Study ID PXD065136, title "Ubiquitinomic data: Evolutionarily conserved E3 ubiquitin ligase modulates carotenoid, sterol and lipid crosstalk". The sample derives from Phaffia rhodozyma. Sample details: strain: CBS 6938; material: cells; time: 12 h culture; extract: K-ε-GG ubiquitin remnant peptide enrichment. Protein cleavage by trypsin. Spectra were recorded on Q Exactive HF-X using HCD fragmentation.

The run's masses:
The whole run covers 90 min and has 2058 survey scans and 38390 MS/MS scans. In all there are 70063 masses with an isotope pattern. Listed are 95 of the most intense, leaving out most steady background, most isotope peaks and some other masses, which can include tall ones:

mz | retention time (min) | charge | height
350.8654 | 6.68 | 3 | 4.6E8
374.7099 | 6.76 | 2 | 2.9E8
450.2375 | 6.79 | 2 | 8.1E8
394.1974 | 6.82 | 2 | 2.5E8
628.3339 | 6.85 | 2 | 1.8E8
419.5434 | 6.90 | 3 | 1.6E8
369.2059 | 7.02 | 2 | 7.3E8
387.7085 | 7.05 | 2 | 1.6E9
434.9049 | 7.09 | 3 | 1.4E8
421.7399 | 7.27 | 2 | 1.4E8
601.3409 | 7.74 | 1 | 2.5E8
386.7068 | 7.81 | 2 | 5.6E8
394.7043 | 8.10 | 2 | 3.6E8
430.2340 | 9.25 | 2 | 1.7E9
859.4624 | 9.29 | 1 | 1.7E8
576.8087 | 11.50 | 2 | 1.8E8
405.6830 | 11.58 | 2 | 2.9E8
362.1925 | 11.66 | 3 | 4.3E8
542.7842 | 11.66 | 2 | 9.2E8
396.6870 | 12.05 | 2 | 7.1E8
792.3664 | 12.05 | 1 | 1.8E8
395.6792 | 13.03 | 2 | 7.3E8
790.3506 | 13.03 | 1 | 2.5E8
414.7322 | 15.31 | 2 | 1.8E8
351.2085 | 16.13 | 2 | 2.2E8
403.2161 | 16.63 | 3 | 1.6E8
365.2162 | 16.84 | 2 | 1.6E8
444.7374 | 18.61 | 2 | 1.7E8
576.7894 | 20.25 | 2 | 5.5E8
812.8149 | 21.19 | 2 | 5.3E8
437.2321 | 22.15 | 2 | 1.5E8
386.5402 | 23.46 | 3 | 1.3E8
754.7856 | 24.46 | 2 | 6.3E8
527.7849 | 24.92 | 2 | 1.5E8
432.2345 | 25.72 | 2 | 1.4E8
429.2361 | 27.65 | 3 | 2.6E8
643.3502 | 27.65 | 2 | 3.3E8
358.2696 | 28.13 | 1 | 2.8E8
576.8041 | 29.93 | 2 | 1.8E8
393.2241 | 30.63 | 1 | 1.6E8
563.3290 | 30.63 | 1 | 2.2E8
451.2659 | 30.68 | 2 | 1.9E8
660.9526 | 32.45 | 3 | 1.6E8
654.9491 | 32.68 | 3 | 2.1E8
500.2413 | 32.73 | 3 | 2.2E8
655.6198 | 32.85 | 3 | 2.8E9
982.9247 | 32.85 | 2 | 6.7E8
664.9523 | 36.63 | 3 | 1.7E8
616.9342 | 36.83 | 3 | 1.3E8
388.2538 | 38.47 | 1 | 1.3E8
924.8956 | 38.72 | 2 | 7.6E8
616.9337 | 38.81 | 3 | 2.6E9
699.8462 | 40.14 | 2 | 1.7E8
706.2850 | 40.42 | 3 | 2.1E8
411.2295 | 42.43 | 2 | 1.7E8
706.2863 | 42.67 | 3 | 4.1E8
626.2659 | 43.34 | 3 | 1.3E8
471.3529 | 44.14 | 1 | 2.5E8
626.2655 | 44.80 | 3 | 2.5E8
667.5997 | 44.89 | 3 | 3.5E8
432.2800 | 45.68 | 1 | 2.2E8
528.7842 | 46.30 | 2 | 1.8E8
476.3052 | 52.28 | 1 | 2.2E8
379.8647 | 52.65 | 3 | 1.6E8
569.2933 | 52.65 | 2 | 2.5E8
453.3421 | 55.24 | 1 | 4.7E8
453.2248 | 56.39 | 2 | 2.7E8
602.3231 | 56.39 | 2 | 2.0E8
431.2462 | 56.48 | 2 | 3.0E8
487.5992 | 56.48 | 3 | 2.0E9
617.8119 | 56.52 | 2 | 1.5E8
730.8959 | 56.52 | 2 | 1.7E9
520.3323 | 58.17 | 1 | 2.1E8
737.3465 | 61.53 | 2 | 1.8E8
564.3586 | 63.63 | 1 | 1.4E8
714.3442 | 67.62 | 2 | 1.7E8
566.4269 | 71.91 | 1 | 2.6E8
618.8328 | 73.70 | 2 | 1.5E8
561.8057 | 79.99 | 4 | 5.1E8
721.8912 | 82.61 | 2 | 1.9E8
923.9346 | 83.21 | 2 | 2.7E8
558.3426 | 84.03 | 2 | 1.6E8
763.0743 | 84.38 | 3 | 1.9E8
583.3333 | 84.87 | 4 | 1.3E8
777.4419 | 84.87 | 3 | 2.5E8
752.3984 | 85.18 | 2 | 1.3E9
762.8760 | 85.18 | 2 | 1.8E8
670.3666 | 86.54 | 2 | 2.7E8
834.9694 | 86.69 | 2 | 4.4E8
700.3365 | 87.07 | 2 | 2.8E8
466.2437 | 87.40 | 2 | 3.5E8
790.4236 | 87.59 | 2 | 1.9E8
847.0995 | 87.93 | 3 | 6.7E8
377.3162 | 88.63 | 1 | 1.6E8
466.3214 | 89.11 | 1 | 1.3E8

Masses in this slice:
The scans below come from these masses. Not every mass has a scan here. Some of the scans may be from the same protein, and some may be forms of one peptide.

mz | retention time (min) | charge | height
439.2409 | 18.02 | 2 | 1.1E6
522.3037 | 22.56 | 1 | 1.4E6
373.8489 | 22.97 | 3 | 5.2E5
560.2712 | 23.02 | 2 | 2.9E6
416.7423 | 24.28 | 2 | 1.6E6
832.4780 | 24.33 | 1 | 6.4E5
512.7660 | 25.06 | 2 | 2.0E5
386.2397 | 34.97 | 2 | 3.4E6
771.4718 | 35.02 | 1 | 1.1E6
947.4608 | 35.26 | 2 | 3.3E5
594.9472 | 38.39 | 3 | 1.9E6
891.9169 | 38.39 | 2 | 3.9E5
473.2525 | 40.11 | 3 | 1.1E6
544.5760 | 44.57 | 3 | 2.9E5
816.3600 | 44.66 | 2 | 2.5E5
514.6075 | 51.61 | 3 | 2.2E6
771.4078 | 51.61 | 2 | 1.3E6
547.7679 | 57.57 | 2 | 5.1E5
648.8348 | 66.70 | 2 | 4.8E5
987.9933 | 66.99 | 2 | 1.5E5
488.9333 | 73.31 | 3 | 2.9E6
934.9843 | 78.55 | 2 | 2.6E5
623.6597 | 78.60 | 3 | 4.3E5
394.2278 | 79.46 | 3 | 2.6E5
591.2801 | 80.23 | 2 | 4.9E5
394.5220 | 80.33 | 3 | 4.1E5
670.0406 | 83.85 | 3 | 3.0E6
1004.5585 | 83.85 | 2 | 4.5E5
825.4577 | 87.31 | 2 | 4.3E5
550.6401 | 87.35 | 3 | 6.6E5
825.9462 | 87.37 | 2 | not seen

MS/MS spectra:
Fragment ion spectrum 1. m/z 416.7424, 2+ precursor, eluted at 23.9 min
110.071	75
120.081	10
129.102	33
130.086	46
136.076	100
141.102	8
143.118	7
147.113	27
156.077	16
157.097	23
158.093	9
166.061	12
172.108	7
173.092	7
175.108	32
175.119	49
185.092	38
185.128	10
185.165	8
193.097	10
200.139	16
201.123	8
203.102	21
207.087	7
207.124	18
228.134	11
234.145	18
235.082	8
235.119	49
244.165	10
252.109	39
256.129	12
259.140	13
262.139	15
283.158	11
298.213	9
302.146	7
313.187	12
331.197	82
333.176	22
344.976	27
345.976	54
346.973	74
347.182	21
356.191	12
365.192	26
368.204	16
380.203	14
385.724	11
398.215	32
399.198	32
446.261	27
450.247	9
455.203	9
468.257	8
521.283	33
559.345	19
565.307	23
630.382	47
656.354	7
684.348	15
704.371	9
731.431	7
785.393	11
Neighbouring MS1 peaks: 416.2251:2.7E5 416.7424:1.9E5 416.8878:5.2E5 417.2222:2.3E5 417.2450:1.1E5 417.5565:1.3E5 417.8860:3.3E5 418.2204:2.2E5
Fragment ions: {"147.113": "y1", "262.139": "y2", "333.176": "y3", "446.261": "y4", "559.345": "y5", "630.382": "y6", "731.431": "y7", "203.102": "b2", "129.102": "y1-H2O", "130.086": "y1-NH3", "185.092": "b2-H2O", "256.129": "b3-H2O", "175.108": "a2", "298.213": "int. AIL"}
Rank 1: TTAILADK
Estimated confidence: 99%
Other candidates: nothing close
Protein: Mitochondrial/chloroplast ribosomal protein L17 (A0A0F7STC5, Phaffia rhodozyma)
Likely interfering peptide: HNLVGYPHPSK, charge 3, m/z 416.89; its peaks: y2 234.145, b2 252.109, y3 331.197, b3 365.192, y4 468.257, b5 521.283, y5 565.307, b6 684.348, y7 785.393

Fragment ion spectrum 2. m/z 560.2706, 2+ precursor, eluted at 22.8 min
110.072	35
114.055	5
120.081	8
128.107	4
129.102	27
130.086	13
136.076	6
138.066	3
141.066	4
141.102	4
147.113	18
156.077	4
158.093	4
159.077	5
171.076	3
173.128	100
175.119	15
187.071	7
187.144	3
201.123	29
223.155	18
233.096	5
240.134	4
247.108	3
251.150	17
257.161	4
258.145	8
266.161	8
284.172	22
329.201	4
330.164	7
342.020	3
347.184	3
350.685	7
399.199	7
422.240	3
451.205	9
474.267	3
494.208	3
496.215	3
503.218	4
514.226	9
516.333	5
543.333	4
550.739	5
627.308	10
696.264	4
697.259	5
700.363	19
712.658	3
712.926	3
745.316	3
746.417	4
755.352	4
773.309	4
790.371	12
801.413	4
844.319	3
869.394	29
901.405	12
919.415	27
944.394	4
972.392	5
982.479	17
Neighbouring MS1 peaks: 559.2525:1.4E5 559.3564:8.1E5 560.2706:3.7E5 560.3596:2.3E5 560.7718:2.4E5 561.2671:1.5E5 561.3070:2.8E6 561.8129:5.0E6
Fragment ions: {"147.113": "y1", "284.172": "y2", "399.199": "y3", "514.226": "y4", "627.308": "y5", "790.371": "y6", "919.415": "y7", "201.123": "b2", "330.164": "b3", "129.102": "y1-H2O", "130.086": "y1-NH3", "266.161": "y2-H2O", "496.215": "y4-H2O", "901.405": "y7-H2O", "451.205": "y7-H2O(2+)", "173.128": "a2", "110.072": "imm. H", "136.076": "imm. Y"}
Rank 1: TVEYIDDHK
Estimated confidence: 99%
Other candidates: nothing close
Protein: Protein involved in Snf1 protein kinase complex assembly (A0A0F7SNU6, Phaffia rhodozyma)

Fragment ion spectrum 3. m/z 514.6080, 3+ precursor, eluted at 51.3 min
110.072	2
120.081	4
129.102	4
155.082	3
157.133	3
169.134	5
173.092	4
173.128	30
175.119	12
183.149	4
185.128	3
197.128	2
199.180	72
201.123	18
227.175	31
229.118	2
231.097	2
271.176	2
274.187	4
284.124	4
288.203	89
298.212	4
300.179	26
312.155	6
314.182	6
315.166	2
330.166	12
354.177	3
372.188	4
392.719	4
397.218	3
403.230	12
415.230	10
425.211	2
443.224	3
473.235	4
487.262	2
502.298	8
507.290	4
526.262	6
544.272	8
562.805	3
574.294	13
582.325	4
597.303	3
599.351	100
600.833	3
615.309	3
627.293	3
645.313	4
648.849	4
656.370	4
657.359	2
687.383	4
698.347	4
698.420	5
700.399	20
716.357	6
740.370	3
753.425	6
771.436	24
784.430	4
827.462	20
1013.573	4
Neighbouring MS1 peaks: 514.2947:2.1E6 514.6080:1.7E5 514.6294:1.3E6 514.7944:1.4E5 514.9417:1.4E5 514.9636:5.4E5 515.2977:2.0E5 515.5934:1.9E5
Fragment ions: {"175.119": "y1", "487.262": "y4", "574.294": "y5", "687.383": "y6", "784.430": "y7", "392.719": "y7(2+)", "201.123": "b2", "627.293": "b6-H2O", "740.370": "b7-H2O", "173.128": "a2", "110.072": "imm. H"}
Rank 1: TVHYGSIPLSTNPR
Estimated confidence: 90%
Other candidates: nothing close
Protein: Isopenicillin N synthase-like (A0A0F7SSZ9, Phaffia rhodozyma)

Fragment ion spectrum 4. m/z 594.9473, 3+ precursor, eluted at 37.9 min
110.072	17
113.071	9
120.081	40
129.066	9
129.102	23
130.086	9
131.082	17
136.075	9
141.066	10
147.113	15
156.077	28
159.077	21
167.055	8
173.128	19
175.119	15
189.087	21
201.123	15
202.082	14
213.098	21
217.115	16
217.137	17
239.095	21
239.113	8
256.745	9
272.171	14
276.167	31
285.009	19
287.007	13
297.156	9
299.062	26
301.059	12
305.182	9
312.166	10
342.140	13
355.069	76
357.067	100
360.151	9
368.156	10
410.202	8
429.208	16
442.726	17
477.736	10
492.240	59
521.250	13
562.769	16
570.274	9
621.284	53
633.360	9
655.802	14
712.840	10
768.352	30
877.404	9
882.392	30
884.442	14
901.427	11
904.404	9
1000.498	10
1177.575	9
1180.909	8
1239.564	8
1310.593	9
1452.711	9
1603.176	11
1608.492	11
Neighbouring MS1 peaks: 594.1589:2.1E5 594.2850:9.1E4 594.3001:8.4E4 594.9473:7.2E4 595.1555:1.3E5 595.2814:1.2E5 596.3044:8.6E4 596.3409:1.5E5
Fragment ions: {"175.119": "y1", "276.167": "y2", "492.240": "y4", "621.284": "y5", "768.352": "y6", "882.392": "y7", "562.769": "y8(2+)", "1239.564": "y9", "1310.593": "y10", "655.802": "y10(2+)", "159.077": "b2", "360.151": "b4", "141.066": "b2-H2O", "342.140": "b4-H2O", "131.082": "a2", "429.208": "int. ADK(gg)", "120.081": "imm. F"}
Rank 1: GTNSIADK(gg)NFESETR
Estimated confidence: 99%
Other candidates: nothing close
Protein: Protein involved in Snf1 protein kinase complex assembly (A0A0F7SNU6, Phaffia rhodozyma)

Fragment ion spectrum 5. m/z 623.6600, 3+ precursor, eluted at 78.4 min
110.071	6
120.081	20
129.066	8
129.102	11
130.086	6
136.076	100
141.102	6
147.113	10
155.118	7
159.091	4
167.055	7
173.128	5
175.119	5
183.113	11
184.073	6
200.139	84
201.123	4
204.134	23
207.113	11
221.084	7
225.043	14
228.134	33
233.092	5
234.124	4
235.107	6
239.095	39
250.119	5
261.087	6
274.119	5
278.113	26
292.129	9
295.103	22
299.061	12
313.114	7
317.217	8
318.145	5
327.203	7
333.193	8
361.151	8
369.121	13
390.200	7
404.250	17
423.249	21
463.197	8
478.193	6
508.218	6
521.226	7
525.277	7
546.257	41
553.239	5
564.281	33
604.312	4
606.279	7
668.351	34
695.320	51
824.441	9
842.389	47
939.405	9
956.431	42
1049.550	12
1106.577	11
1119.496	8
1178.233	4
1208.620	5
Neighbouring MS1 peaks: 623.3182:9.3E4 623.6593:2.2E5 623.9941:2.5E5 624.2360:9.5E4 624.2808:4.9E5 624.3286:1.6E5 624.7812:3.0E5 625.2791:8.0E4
Fragment ions: {"147.113": "y1", "333.193": "y2", "668.351": "y5", "824.441": "y7", "1049.550": "y9", "525.277": "y9(2+)", "1106.577": "y10", "604.312": "y11(2+)", "228.134": "b2", "327.203": "b3", "129.102": "y1-H2O", "130.086": "y1-NH3", "200.139": "a2", "110.071": "imm. H", "120.081": "imm. F", "159.091": "imm. W"}
Rank 1: NIVSFTTGPQGVPTHWK
Estimated confidence: 99%
Other candidates: nothing close
Protein: type I protein arginine methyltransferase (A0A0F7SP58, Phaffia rhodozyma)
Likely interfering peptide: GAYNFMC(cam)SLGK, charge 2, m/z 624.28; its peaks: b2 129.066, y2 204.134, b3 292.129, y3 317.217, y4 404.250, b5 553.239, y5 564.281, y6 695.320, y7 842.389, y8 956.431, y9 1119.496

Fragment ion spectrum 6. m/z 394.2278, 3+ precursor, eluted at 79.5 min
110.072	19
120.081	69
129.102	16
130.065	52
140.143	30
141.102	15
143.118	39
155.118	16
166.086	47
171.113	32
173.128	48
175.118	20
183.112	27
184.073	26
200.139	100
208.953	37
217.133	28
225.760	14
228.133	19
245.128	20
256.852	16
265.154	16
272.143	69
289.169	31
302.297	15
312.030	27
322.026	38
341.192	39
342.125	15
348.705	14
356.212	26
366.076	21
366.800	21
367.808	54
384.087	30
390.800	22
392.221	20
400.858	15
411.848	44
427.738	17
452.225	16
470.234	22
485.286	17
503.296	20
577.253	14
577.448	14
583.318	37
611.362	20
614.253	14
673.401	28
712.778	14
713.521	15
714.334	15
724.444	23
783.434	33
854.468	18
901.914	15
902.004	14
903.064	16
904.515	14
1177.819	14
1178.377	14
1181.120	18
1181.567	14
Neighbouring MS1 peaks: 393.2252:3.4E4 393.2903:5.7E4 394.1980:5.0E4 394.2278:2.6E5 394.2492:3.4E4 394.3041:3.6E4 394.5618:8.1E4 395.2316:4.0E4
Fragment ions: {"341.192": "y3", "470.234": "y4", "583.318": "y5", "348.705": "y6(2+)", "783.434": "y7", "392.221": "y7(2+)", "854.468": "y8", "427.738": "y8(2+)", "356.212": "y10(3+)", "228.133": "b2", "129.102": "y1-H2O", "452.225": "y4-H2O", "200.139": "a2", "110.072": "imm. H"}
Rank 1: NLVASLLEHGK
Estimated confidence: 99%
Other candidates: nothing close
Protein: Mitochondrial/chloroplast ribosomal protein L17 (A0A0F7STC5, Phaffia rhodozyma)

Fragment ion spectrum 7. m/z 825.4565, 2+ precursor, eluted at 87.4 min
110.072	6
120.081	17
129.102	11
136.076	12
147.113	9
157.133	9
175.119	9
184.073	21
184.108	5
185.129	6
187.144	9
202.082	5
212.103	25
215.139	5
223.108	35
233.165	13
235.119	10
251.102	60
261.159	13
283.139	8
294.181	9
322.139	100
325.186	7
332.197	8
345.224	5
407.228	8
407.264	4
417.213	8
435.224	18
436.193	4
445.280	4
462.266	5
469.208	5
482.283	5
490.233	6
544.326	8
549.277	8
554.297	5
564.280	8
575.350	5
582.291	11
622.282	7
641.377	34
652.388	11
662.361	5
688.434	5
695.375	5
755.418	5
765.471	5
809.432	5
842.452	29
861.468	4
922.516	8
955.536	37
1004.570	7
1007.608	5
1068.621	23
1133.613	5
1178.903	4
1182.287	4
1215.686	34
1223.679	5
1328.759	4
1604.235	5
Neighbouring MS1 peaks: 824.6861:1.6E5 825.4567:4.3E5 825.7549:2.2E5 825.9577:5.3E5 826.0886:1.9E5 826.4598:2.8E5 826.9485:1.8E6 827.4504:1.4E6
Fragment ions: {"147.113": "y1", "294.181": "y2", "407.264": "y3", "544.326": "y4", "641.377": "y5", "755.418": "y6", "842.452": "y7", "955.536": "y8", "1068.621": "y9", "1215.686": "y10", "1328.759": "y11", "251.102": "b2", "322.139": "b3", "435.224": "b4", "582.291": "b5", "695.375": "b6", "129.102": "y1-H2O", "417.213": "b4-H2O", "564.280": "b5-H2O", "223.108": "a2", "407.228": "a4", "554.297": "a5", "157.133": "int. AI-CO", "184.073": "int. SN-H2O", "184.108": "int. NP-CO", "185.129": "int. AI", "202.082": "int. SN", "212.103": "int. NP", "233.165": "int. IF-CO", "235.119": "int. PH", "261.159": "int. IF", "332.197": "int. AIF", "436.193": "int. SNPH", "445.280": "int. AIFI", "110.072": "imm. H", "120.081": "imm. F", "136.076": "imm. Y"}
Rank 1: SYAIFILSNPHLFK
Estimated confidence: 99%
Other candidates: nothing close
Protein: type I protein arginine methyltransferase (A0A0F7SP58, Phaffia rhodozyma)

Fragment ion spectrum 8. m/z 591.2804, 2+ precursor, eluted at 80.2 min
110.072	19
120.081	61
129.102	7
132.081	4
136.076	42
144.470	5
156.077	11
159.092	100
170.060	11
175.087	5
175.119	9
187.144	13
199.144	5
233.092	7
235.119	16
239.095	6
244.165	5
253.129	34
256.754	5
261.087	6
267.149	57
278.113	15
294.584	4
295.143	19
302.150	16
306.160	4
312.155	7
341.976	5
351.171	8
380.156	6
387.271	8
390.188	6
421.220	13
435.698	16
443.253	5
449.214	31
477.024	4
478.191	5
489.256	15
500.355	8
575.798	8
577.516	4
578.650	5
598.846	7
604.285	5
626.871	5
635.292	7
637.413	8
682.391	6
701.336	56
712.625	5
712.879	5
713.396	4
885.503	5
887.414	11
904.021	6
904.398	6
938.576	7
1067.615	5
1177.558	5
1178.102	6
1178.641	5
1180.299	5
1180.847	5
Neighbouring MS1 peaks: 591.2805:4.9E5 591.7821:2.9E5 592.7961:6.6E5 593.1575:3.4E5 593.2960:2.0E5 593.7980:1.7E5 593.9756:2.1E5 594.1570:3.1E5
Fragment ions: {"156.077": "y1", "253.129": "y2", "390.188": "y3", "489.256": "y4", "604.285": "y5", "701.336": "y6", "351.171": "y6(2+)", "887.414": "y7", "295.143": "b2", "235.119": "y2-H2O", "267.149": "a2", "312.155": "int. PDV", "449.214": "int. PDVH", "110.072": "imm. H", "120.081": "imm. F", "159.092": "imm. W"}
Rank 1: FFWPDVHPH
Estimated confidence: 99%
Other candidates: nothing close
Protein: Protein involved in Snf1 protein kinase complex assembly (A0A0F7SNU6, Phaffia rhodozyma)

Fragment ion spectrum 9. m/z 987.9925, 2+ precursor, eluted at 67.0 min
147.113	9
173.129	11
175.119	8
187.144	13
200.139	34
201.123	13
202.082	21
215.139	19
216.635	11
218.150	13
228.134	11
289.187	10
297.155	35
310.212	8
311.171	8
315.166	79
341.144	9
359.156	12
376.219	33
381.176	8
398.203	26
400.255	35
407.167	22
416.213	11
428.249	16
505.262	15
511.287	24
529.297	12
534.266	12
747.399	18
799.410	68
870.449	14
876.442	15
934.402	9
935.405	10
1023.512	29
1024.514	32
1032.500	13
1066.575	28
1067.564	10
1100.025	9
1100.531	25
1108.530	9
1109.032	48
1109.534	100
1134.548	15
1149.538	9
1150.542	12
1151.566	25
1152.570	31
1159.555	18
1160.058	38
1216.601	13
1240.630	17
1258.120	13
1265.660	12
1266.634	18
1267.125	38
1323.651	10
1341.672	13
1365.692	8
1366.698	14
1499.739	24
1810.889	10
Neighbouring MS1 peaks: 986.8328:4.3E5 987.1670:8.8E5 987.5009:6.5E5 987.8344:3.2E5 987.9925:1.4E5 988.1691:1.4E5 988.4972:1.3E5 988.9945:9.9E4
Fragment ions: {"175.119": "y1", "534.266": "y4", "799.410": "y7", "870.449": "y8", "1066.575": "y10", "1240.630": "y12", "1341.672": "y13", "1499.739": "y15", "1323.651": "y13-H2O", "359.156": "b4-H2O"}
Rank 1: STSTVGTTSSPVAPPAPFDR
Estimated confidence: 90%
Other candidates: nothing close
Protein: Protein involved in Snf1 protein kinase complex assembly (A0A0F7SNU6, Phaffia rhodozyma)

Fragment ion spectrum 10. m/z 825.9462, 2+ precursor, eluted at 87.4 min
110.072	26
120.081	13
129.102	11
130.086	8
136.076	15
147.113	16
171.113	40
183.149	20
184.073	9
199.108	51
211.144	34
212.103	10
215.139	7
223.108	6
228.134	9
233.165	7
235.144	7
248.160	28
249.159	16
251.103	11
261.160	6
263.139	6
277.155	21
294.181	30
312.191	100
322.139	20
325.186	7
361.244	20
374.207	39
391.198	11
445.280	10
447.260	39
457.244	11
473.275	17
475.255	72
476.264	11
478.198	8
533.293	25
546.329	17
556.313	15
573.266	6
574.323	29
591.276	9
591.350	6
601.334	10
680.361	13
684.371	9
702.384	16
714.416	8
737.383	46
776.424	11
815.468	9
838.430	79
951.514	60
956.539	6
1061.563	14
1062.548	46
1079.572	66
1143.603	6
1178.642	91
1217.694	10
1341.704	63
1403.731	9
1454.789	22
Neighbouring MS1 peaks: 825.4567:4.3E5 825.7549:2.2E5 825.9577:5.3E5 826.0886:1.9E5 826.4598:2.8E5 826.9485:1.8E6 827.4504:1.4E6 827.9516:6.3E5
Fragment ions: none
Rank 1: no reliable match

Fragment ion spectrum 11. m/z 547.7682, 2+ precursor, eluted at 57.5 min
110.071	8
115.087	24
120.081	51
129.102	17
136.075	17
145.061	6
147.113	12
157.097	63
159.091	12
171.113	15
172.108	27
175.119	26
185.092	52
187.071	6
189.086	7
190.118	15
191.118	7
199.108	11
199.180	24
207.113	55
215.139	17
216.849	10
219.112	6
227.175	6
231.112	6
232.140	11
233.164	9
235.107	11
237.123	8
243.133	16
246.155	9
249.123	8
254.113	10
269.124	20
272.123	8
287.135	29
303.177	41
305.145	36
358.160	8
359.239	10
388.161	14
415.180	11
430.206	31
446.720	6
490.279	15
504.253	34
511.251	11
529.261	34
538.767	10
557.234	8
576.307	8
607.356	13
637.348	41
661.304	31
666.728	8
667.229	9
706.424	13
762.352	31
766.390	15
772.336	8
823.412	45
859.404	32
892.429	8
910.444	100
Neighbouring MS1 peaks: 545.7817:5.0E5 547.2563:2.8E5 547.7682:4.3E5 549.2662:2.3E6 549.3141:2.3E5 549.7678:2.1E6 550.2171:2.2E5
Fragment ions: {"175.119": "y1", "246.155": "y2", "359.239": "y3", "490.279": "y4", "637.348": "y5", "766.390": "y6", "823.412": "y7", "910.444": "y8", "504.253": "y9(2+)", "185.092": "b2", "272.123": "b3", "892.429": "y8-H2O", "446.720": "y8-H2O(2+)", "254.113": "b3-H2O", "157.097": "a2", "538.767": "prec-H2O(2+)", "120.081": "imm. F"}
Rank 1: SPSGEFMLAR
Estimated confidence: 99%
Other candidates: nothing close
Protein: Mitochondrial/chloroplast ribosomal protein L17 (A0A0F7STC5, Phaffia rhodozyma)

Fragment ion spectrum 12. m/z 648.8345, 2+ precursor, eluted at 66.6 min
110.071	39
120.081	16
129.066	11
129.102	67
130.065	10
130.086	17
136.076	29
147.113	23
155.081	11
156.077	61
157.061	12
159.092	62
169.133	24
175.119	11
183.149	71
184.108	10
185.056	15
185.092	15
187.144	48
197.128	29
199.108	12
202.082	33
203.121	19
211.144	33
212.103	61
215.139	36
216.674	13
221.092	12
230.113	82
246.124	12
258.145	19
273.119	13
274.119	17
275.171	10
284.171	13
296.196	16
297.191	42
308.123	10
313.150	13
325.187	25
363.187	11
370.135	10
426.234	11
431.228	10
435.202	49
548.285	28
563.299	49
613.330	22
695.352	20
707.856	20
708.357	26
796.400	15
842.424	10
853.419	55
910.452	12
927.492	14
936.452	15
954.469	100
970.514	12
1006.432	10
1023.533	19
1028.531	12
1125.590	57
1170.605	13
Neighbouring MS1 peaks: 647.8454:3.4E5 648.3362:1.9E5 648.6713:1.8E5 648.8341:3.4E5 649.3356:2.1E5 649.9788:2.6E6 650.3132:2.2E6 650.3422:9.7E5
Fragment ions: {"147.113": "y1", "275.171": "y2", "435.202": "y3", "548.285": "y4", "695.352": "y5", "796.400": "y6", "853.419": "y7", "954.469": "y8", "129.066": "b2", "230.113": "b3", "129.102": "y1-H2O", "130.086": "y1-NH3", "258.145": "y2-NH3", "936.452": "y8-H2O", "212.103": "b3-H2O", "325.187": "b4-H2O", "426.234": "b5-H2O", "120.081": "imm. F"}
Rank 1: GATITGTFLC(cam)QK
Estimated confidence: 99%
Other candidates: nothing close
Protein: type I protein arginine methyltransferase (A0A0F7SP58, Phaffia rhodozyma)

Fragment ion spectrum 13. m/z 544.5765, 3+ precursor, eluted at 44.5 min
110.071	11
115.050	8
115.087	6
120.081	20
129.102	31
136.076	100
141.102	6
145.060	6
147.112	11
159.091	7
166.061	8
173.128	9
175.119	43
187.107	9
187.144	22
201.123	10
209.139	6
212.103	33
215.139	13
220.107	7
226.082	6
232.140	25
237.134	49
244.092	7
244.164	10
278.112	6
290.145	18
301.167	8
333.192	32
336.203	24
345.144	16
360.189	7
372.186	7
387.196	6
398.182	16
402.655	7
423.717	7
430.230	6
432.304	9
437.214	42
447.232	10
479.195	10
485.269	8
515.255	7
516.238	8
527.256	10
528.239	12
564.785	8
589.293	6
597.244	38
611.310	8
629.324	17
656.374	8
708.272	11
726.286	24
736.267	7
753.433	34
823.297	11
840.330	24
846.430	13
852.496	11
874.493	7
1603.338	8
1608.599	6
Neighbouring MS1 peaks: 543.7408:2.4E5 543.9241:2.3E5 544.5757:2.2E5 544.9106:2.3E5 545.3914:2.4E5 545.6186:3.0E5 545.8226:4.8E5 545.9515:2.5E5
Fragment ions: {"175.119": "y1", "290.145": "y2", "437.214": "y3", "597.244": "y4", "726.286": "y5", "840.330": "y6", "145.060": "b2", "387.196": "b3", "516.238": "b4", "629.324": "b5", "708.272": "y5-H2O", "823.297": "y6-NH3", "611.310": "b5-H2O", "485.269": "int. K(gg)EL", "120.081": "imm. F", "136.076": "imm. Y"}
Rank 1: GSK(gg)ELYNEC(cam)FDR
Estimated confidence: 99%
Other candidates: nothing close
Protein: Isopenicillin N synthase-like (A0A0F7SSZ9, Phaffia rhodozyma)

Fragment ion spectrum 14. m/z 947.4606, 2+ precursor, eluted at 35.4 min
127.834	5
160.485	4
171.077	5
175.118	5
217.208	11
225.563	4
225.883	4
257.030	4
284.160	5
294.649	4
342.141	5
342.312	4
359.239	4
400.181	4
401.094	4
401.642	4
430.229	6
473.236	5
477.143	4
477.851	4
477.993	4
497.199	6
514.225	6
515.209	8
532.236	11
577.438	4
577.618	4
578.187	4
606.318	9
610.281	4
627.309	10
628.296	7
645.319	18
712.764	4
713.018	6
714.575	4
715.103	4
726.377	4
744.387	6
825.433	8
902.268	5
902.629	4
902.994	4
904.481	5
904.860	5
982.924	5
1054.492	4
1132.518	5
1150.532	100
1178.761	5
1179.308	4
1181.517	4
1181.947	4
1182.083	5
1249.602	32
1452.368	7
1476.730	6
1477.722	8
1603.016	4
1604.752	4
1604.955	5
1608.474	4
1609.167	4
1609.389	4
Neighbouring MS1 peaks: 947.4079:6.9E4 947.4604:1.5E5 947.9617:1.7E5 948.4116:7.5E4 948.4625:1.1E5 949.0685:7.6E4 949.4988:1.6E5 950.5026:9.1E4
Fragment ions: {"175.118": "y1", "606.318": "y5", "1150.532": "y11", "1249.602": "y12", "1476.730": "y14", "532.236": "b6", "645.319": "b7", "744.387": "b8", "1132.518": "y11-H2O", "400.181": "b5-H2O", "514.225": "b6-H2O", "515.209": "b6-NH3", "627.309": "b7-H2O", "628.296": "b7-NH3", "726.377": "b8-H2O", "284.160": "int. VPS", "1477.722": "y14+i"}
Rank 1: TASSANIVPSSTGDQTTTR
Estimated confidence: 90%
Other candidates: nothing close
Protein: Protein involved in Snf1 protein kinase complex assembly (A0A0F7SNU6, Phaffia rhodozyma)

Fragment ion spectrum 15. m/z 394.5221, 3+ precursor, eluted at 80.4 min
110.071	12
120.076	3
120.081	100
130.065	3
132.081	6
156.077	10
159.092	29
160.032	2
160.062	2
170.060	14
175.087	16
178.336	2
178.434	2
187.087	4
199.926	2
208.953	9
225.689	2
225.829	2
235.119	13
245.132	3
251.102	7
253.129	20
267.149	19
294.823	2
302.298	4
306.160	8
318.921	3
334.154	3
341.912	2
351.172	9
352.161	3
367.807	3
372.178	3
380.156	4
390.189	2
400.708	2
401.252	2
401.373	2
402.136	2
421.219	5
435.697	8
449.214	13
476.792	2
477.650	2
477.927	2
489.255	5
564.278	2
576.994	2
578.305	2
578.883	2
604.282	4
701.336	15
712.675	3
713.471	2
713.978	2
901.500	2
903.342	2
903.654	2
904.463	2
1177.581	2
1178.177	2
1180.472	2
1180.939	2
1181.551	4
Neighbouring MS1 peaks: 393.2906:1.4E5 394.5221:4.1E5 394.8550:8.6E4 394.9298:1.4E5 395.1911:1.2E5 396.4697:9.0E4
Same neutral mass as scan 8, at another charge and at about the same time. Shared peaks include that scan's y1, y2, y3, y4, y5, y6 and y6(2+).
Fragment ions: {"156.077": "y1", "253.129": "y2", "390.189": "y3", "489.255": "y4", "245.132": "y4(2+)", "604.282": "y5", "701.336": "y6", "351.172": "y6(2+)", "235.119": "y2-H2O", "372.178": "y3-H2O", "267.149": "a2", "1181.551": "prec", "306.160": "int. FW-CO", "334.154": "int. FW", "352.161": "int. DVH", "449.214": "int. PDVH", "110.071": "imm. H", "120.081": "imm. F", "159.092": "imm. W"}
Rank 1: FFWPDVHPH
Estimated confidence: 99%
Other candidates: nothing close
Protein: Protein involved in Snf1 protein kinase complex assembly (A0A0F7SNU6, Phaffia rhodozyma)

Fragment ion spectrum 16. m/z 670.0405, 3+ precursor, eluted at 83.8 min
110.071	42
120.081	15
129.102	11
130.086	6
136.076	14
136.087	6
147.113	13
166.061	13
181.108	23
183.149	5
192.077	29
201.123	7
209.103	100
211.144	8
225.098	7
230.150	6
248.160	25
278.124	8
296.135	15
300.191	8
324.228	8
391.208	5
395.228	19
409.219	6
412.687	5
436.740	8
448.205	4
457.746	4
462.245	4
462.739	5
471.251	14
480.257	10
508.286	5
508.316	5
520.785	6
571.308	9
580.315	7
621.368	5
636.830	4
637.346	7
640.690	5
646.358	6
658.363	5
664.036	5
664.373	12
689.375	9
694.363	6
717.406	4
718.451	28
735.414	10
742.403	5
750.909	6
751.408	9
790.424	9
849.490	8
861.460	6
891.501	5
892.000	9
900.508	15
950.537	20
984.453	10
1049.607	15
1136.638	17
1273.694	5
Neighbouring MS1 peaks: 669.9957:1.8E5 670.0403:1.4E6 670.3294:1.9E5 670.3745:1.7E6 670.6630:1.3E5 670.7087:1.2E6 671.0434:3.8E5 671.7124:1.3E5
Fragment ions: {"147.113": "y1", "248.160": "y2", "395.228": "y3", "508.316": "y4", "718.451": "y6", "849.490": "y7", "950.537": "y8", "1049.607": "y9", "1136.638": "y10", "1273.694": "y11", "637.346": "y11(2+)", "900.508": "y16(2+)", "646.358": "y17(3+)", "209.103": "b2", "296.135": "b3", "409.219": "b4", "508.286": "b5", "621.368": "b6", "735.414": "b7", "436.740": "b8(2+)", "480.257": "b9(2+)", "580.315": "b11(2+)", "694.363": "b13(2+)", "750.909": "b14(2+)", "129.102": "y1-H2O", "130.086": "y1-NH3", "230.150": "y2-H2O", "891.501": "y16-H2O(2+)", "892.000": "y16-NH3(2+)", "278.124": "b3-H2O", "391.208": "b4-H2O", "717.406": "b7-H2O", "471.251": "b9-H2O(2+)", "520.785": "b10-H2O(2+)", "571.308": "b11-H2O(2+)", "636.830": "b12-H2O(2+)", "181.108": "a2", "664.036": "prec-H2O(3+)", "183.149": "int. PL-CO", "201.123": "int. SL", "211.144": "int. PL", "225.098": "int. HS", "300.191": "int. SLV", "324.228": "int. PLL", "110.071": "imm. H", "120.081": "imm. F", "751.408": "b14(2+)+i"}
Rank 1: AHSLVLNHSVTMPLLFTK
Estimated confidence: 99%
Other candidates: nothing close
Protein: Mitochondrial/chloroplast ribosomal protein L17 (A0A0F7STC5, Phaffia rhodozyma)

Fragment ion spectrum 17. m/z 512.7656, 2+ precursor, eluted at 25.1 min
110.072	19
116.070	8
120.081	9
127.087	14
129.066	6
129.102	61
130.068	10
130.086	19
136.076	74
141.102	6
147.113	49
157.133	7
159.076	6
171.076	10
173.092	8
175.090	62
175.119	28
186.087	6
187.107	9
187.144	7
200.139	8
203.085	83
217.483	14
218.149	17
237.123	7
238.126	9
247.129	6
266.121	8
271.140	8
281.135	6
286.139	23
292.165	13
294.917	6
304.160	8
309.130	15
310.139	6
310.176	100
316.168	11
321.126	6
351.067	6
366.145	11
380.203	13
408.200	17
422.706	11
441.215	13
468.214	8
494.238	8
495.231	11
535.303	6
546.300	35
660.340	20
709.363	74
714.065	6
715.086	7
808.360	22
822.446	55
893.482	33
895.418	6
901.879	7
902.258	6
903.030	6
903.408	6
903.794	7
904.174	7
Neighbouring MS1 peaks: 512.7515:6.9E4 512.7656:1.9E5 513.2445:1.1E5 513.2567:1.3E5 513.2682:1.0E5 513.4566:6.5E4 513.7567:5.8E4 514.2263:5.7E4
Fragment ions: {"175.119": "y1", "304.160": "y2", "546.300": "y3", "709.363": "y4", "822.446": "y5", "893.482": "y6", "203.085": "b2", "316.168": "b3", "175.090": "a2", "136.076": "imm. Y"}
Rank 1: MALYK(gg)ER
Estimated confidence: 99%
Other candidates: nothing close
Protein: Uncharacterized protein (A0A0F7SYA9, Phaffia rhodozyma)

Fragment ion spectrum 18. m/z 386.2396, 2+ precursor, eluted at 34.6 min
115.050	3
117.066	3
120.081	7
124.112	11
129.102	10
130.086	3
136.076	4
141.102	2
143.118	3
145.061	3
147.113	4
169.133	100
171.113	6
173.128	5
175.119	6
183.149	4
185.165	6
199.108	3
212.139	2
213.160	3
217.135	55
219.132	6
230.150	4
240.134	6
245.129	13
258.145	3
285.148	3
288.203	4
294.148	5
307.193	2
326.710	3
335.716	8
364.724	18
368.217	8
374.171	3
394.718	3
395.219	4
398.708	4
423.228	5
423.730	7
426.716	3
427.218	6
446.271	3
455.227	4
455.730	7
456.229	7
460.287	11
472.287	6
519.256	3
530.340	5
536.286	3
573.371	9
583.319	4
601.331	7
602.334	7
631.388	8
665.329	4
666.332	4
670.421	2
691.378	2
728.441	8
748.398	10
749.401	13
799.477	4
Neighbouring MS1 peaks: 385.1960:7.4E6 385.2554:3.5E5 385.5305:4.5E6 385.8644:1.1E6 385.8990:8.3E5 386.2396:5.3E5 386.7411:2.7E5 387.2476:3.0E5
Fragment ions: {"175.119": "y1", "460.287": "y4", "573.371": "y5", "670.421": "y6", "335.716": "y6(2+)", "199.108": "b2", "326.710": "y6-H2O(2+)", "171.113": "a2"}
Rank 1: TPLTLAR
Estimated confidence: 90%
Other candidates: nothing close
Protein: Mitochondrial/chloroplast ribosomal protein L17 (A0A0F7STC5, Phaffia rhodozyma)

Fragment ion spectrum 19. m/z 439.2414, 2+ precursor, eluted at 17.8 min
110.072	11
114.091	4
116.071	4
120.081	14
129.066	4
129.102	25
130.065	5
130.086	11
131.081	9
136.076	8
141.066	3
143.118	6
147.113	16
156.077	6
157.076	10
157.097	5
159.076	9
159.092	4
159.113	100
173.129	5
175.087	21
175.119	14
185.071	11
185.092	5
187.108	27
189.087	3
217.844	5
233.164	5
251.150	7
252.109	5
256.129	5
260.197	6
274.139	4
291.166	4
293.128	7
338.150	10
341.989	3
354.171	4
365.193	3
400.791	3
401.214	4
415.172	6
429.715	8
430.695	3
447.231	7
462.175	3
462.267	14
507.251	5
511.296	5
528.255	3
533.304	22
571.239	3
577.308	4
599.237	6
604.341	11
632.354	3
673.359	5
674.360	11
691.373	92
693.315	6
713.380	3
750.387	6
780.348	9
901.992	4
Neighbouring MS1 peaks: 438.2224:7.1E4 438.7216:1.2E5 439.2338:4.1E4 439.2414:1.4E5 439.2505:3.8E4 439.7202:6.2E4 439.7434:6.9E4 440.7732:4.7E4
Fragment ions: {"175.119": "y1", "462.267": "y4", "533.304": "y5", "604.341": "y6", "691.373": "y7", "187.108": "b2", "274.139": "b3", "673.359": "y7-H2O", "256.129": "b3-H2O", "159.113": "a2", "131.081": "int. SA-CO", "141.066": "int. SA-H2O", "159.076": "int. SA"}
Rank 1: SVSAASSIR
Estimated confidence: 99%
Other candidates: nothing close
Protein: Protein involved in Snf1 protein kinase complex assembly (A0A0F7SNU6, Phaffia rhodozyma)

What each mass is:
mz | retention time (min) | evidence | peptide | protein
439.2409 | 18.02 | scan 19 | SVSAASSIR | Protein involved in Snf1 protein kinase complex assembly (A0A0F7SNU6)
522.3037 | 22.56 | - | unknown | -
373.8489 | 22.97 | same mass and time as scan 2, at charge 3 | TVEYIDDHK | Protein involved in Snf1 protein kinase complex assembly (A0A0F7SNU6)
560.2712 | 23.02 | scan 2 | TVEYIDDHK | Protein involved in Snf1 protein kinase complex assembly (A0A0F7SNU6)
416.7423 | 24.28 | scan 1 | TTAILADK | Mitochondrial/chloroplast ribosomal protein L17 (A0A0F7STC5)
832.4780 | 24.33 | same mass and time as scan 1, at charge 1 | TTAILADK | Mitochondrial/chloroplast ribosomal protein L17 (A0A0F7STC5)
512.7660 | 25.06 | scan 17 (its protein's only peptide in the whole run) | MALYK(gg)ER | Uncharacterized protein (A0A0F7SYA9) (rests on one peptide)
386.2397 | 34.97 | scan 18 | TPLTLAR | Mitochondrial/chloroplast ribosomal protein L17 (A0A0F7STC5)
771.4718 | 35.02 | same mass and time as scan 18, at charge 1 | TPLTLAR | Mitochondrial/chloroplast ribosomal protein L17 (A0A0F7STC5)
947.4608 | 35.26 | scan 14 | TASSANIVPSSTGDQTTTR | Protein involved in Snf1 protein kinase complex assembly (A0A0F7SNU6)
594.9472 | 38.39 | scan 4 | GTNSIADK(gg)NFESETR | Protein involved in Snf1 protein kinase complex assembly (A0A0F7SNU6)
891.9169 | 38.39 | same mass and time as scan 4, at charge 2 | GTNSIADK(gg)NFESETR | Protein involved in Snf1 protein kinase complex assembly (A0A0F7SNU6)
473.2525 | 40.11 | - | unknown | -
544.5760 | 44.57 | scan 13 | GSK(gg)ELYNEC(cam)FDR | Isopenicillin N synthase-like (A0A0F7SSZ9)
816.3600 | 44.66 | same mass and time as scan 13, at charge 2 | GSK(gg)ELYNEC(cam)FDR | Isopenicillin N synthase-like (A0A0F7SSZ9)
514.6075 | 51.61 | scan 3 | TVHYGSIPLSTNPR | Isopenicillin N synthase-like (A0A0F7SSZ9)
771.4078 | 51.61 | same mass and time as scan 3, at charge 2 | TVHYGSIPLSTNPR | Isopenicillin N synthase-like (A0A0F7SSZ9)
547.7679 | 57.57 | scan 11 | SPSGEFMLAR | Mitochondrial/chloroplast ribosomal protein L17 (A0A0F7STC5)
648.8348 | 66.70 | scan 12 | GATITGTFLC(cam)QK | type I protein arginine methyltransferase (A0A0F7SP58)
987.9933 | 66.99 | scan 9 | STSTVGTTSSPVAPPAPFDR | Protein involved in Snf1 protein kinase complex assembly (A0A0F7SNU6)
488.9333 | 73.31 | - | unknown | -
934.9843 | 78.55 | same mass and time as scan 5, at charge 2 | NIVSFTTGPQGVPTHWK | type I protein arginine methyltransferase (A0A0F7SP58)
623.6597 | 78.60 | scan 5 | NIVSFTTGPQGVPTHWK | type I protein arginine methyltransferase (A0A0F7SP58)
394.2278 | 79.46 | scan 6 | NLVASLLEHGK | Mitochondrial/chloroplast ribosomal protein L17 (A0A0F7STC5)
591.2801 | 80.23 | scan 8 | FFWPDVHPH | Protein involved in Snf1 protein kinase complex assembly (A0A0F7SNU6)
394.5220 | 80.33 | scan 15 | FFWPDVHPH | Protein involved in Snf1 protein kinase complex assembly (A0A0F7SNU6)
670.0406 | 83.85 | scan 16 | AHSLVLNHSVTMPLLFTK | Mitochondrial/chloroplast ribosomal protein L17 (A0A0F7STC5)
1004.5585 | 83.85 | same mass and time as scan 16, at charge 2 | AHSLVLNHSVTMPLLFTK | Mitochondrial/chloroplast ribosomal protein L17 (A0A0F7STC5)
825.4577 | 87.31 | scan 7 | SYAIFILSNPHLFK | type I protein arginine methyltransferase (A0A0F7SP58)
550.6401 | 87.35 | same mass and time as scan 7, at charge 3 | SYAIFILSNPHLFK | type I protein arginine methyltransferase (A0A0F7SP58)
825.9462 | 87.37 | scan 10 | unknown | -

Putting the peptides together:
- Scans 1, 6, 11, 16 and 18: 5 peptides of Mitochondrial/chloroplast ribosomal protein L17 (A0A0F7STC5, Phaffia rhodozyma). These scans cover residues 24-34, 44-51, 67-84 and 294-310 of its 332 residues.
- Scans 2, 4, 8, 9, 14, 15 and 19: 6 peptides of Protein involved in Snf1 protein kinase complex assembly (A0A0F7SNU6, Phaffia rhodozyma). These scans cover residues 10-18, 194-213, 289-312, 364-382 and 611-619 of its 677 residues.
- Scans 3 and 13: 2 peptides of Isopenicillin N synthase-like (A0A0F7SSZ9, Phaffia rhodozyma). These scans cover residues 216-227 and 278-291 of its 369 residues.
- Scans 5, 7 and 12: 3 peptides of type I protein arginine methyltransferase (A0A0F7SP58, Phaffia rhodozyma). These scans cover residues 10-23, 259-275 and 290-301 of its 340 residues.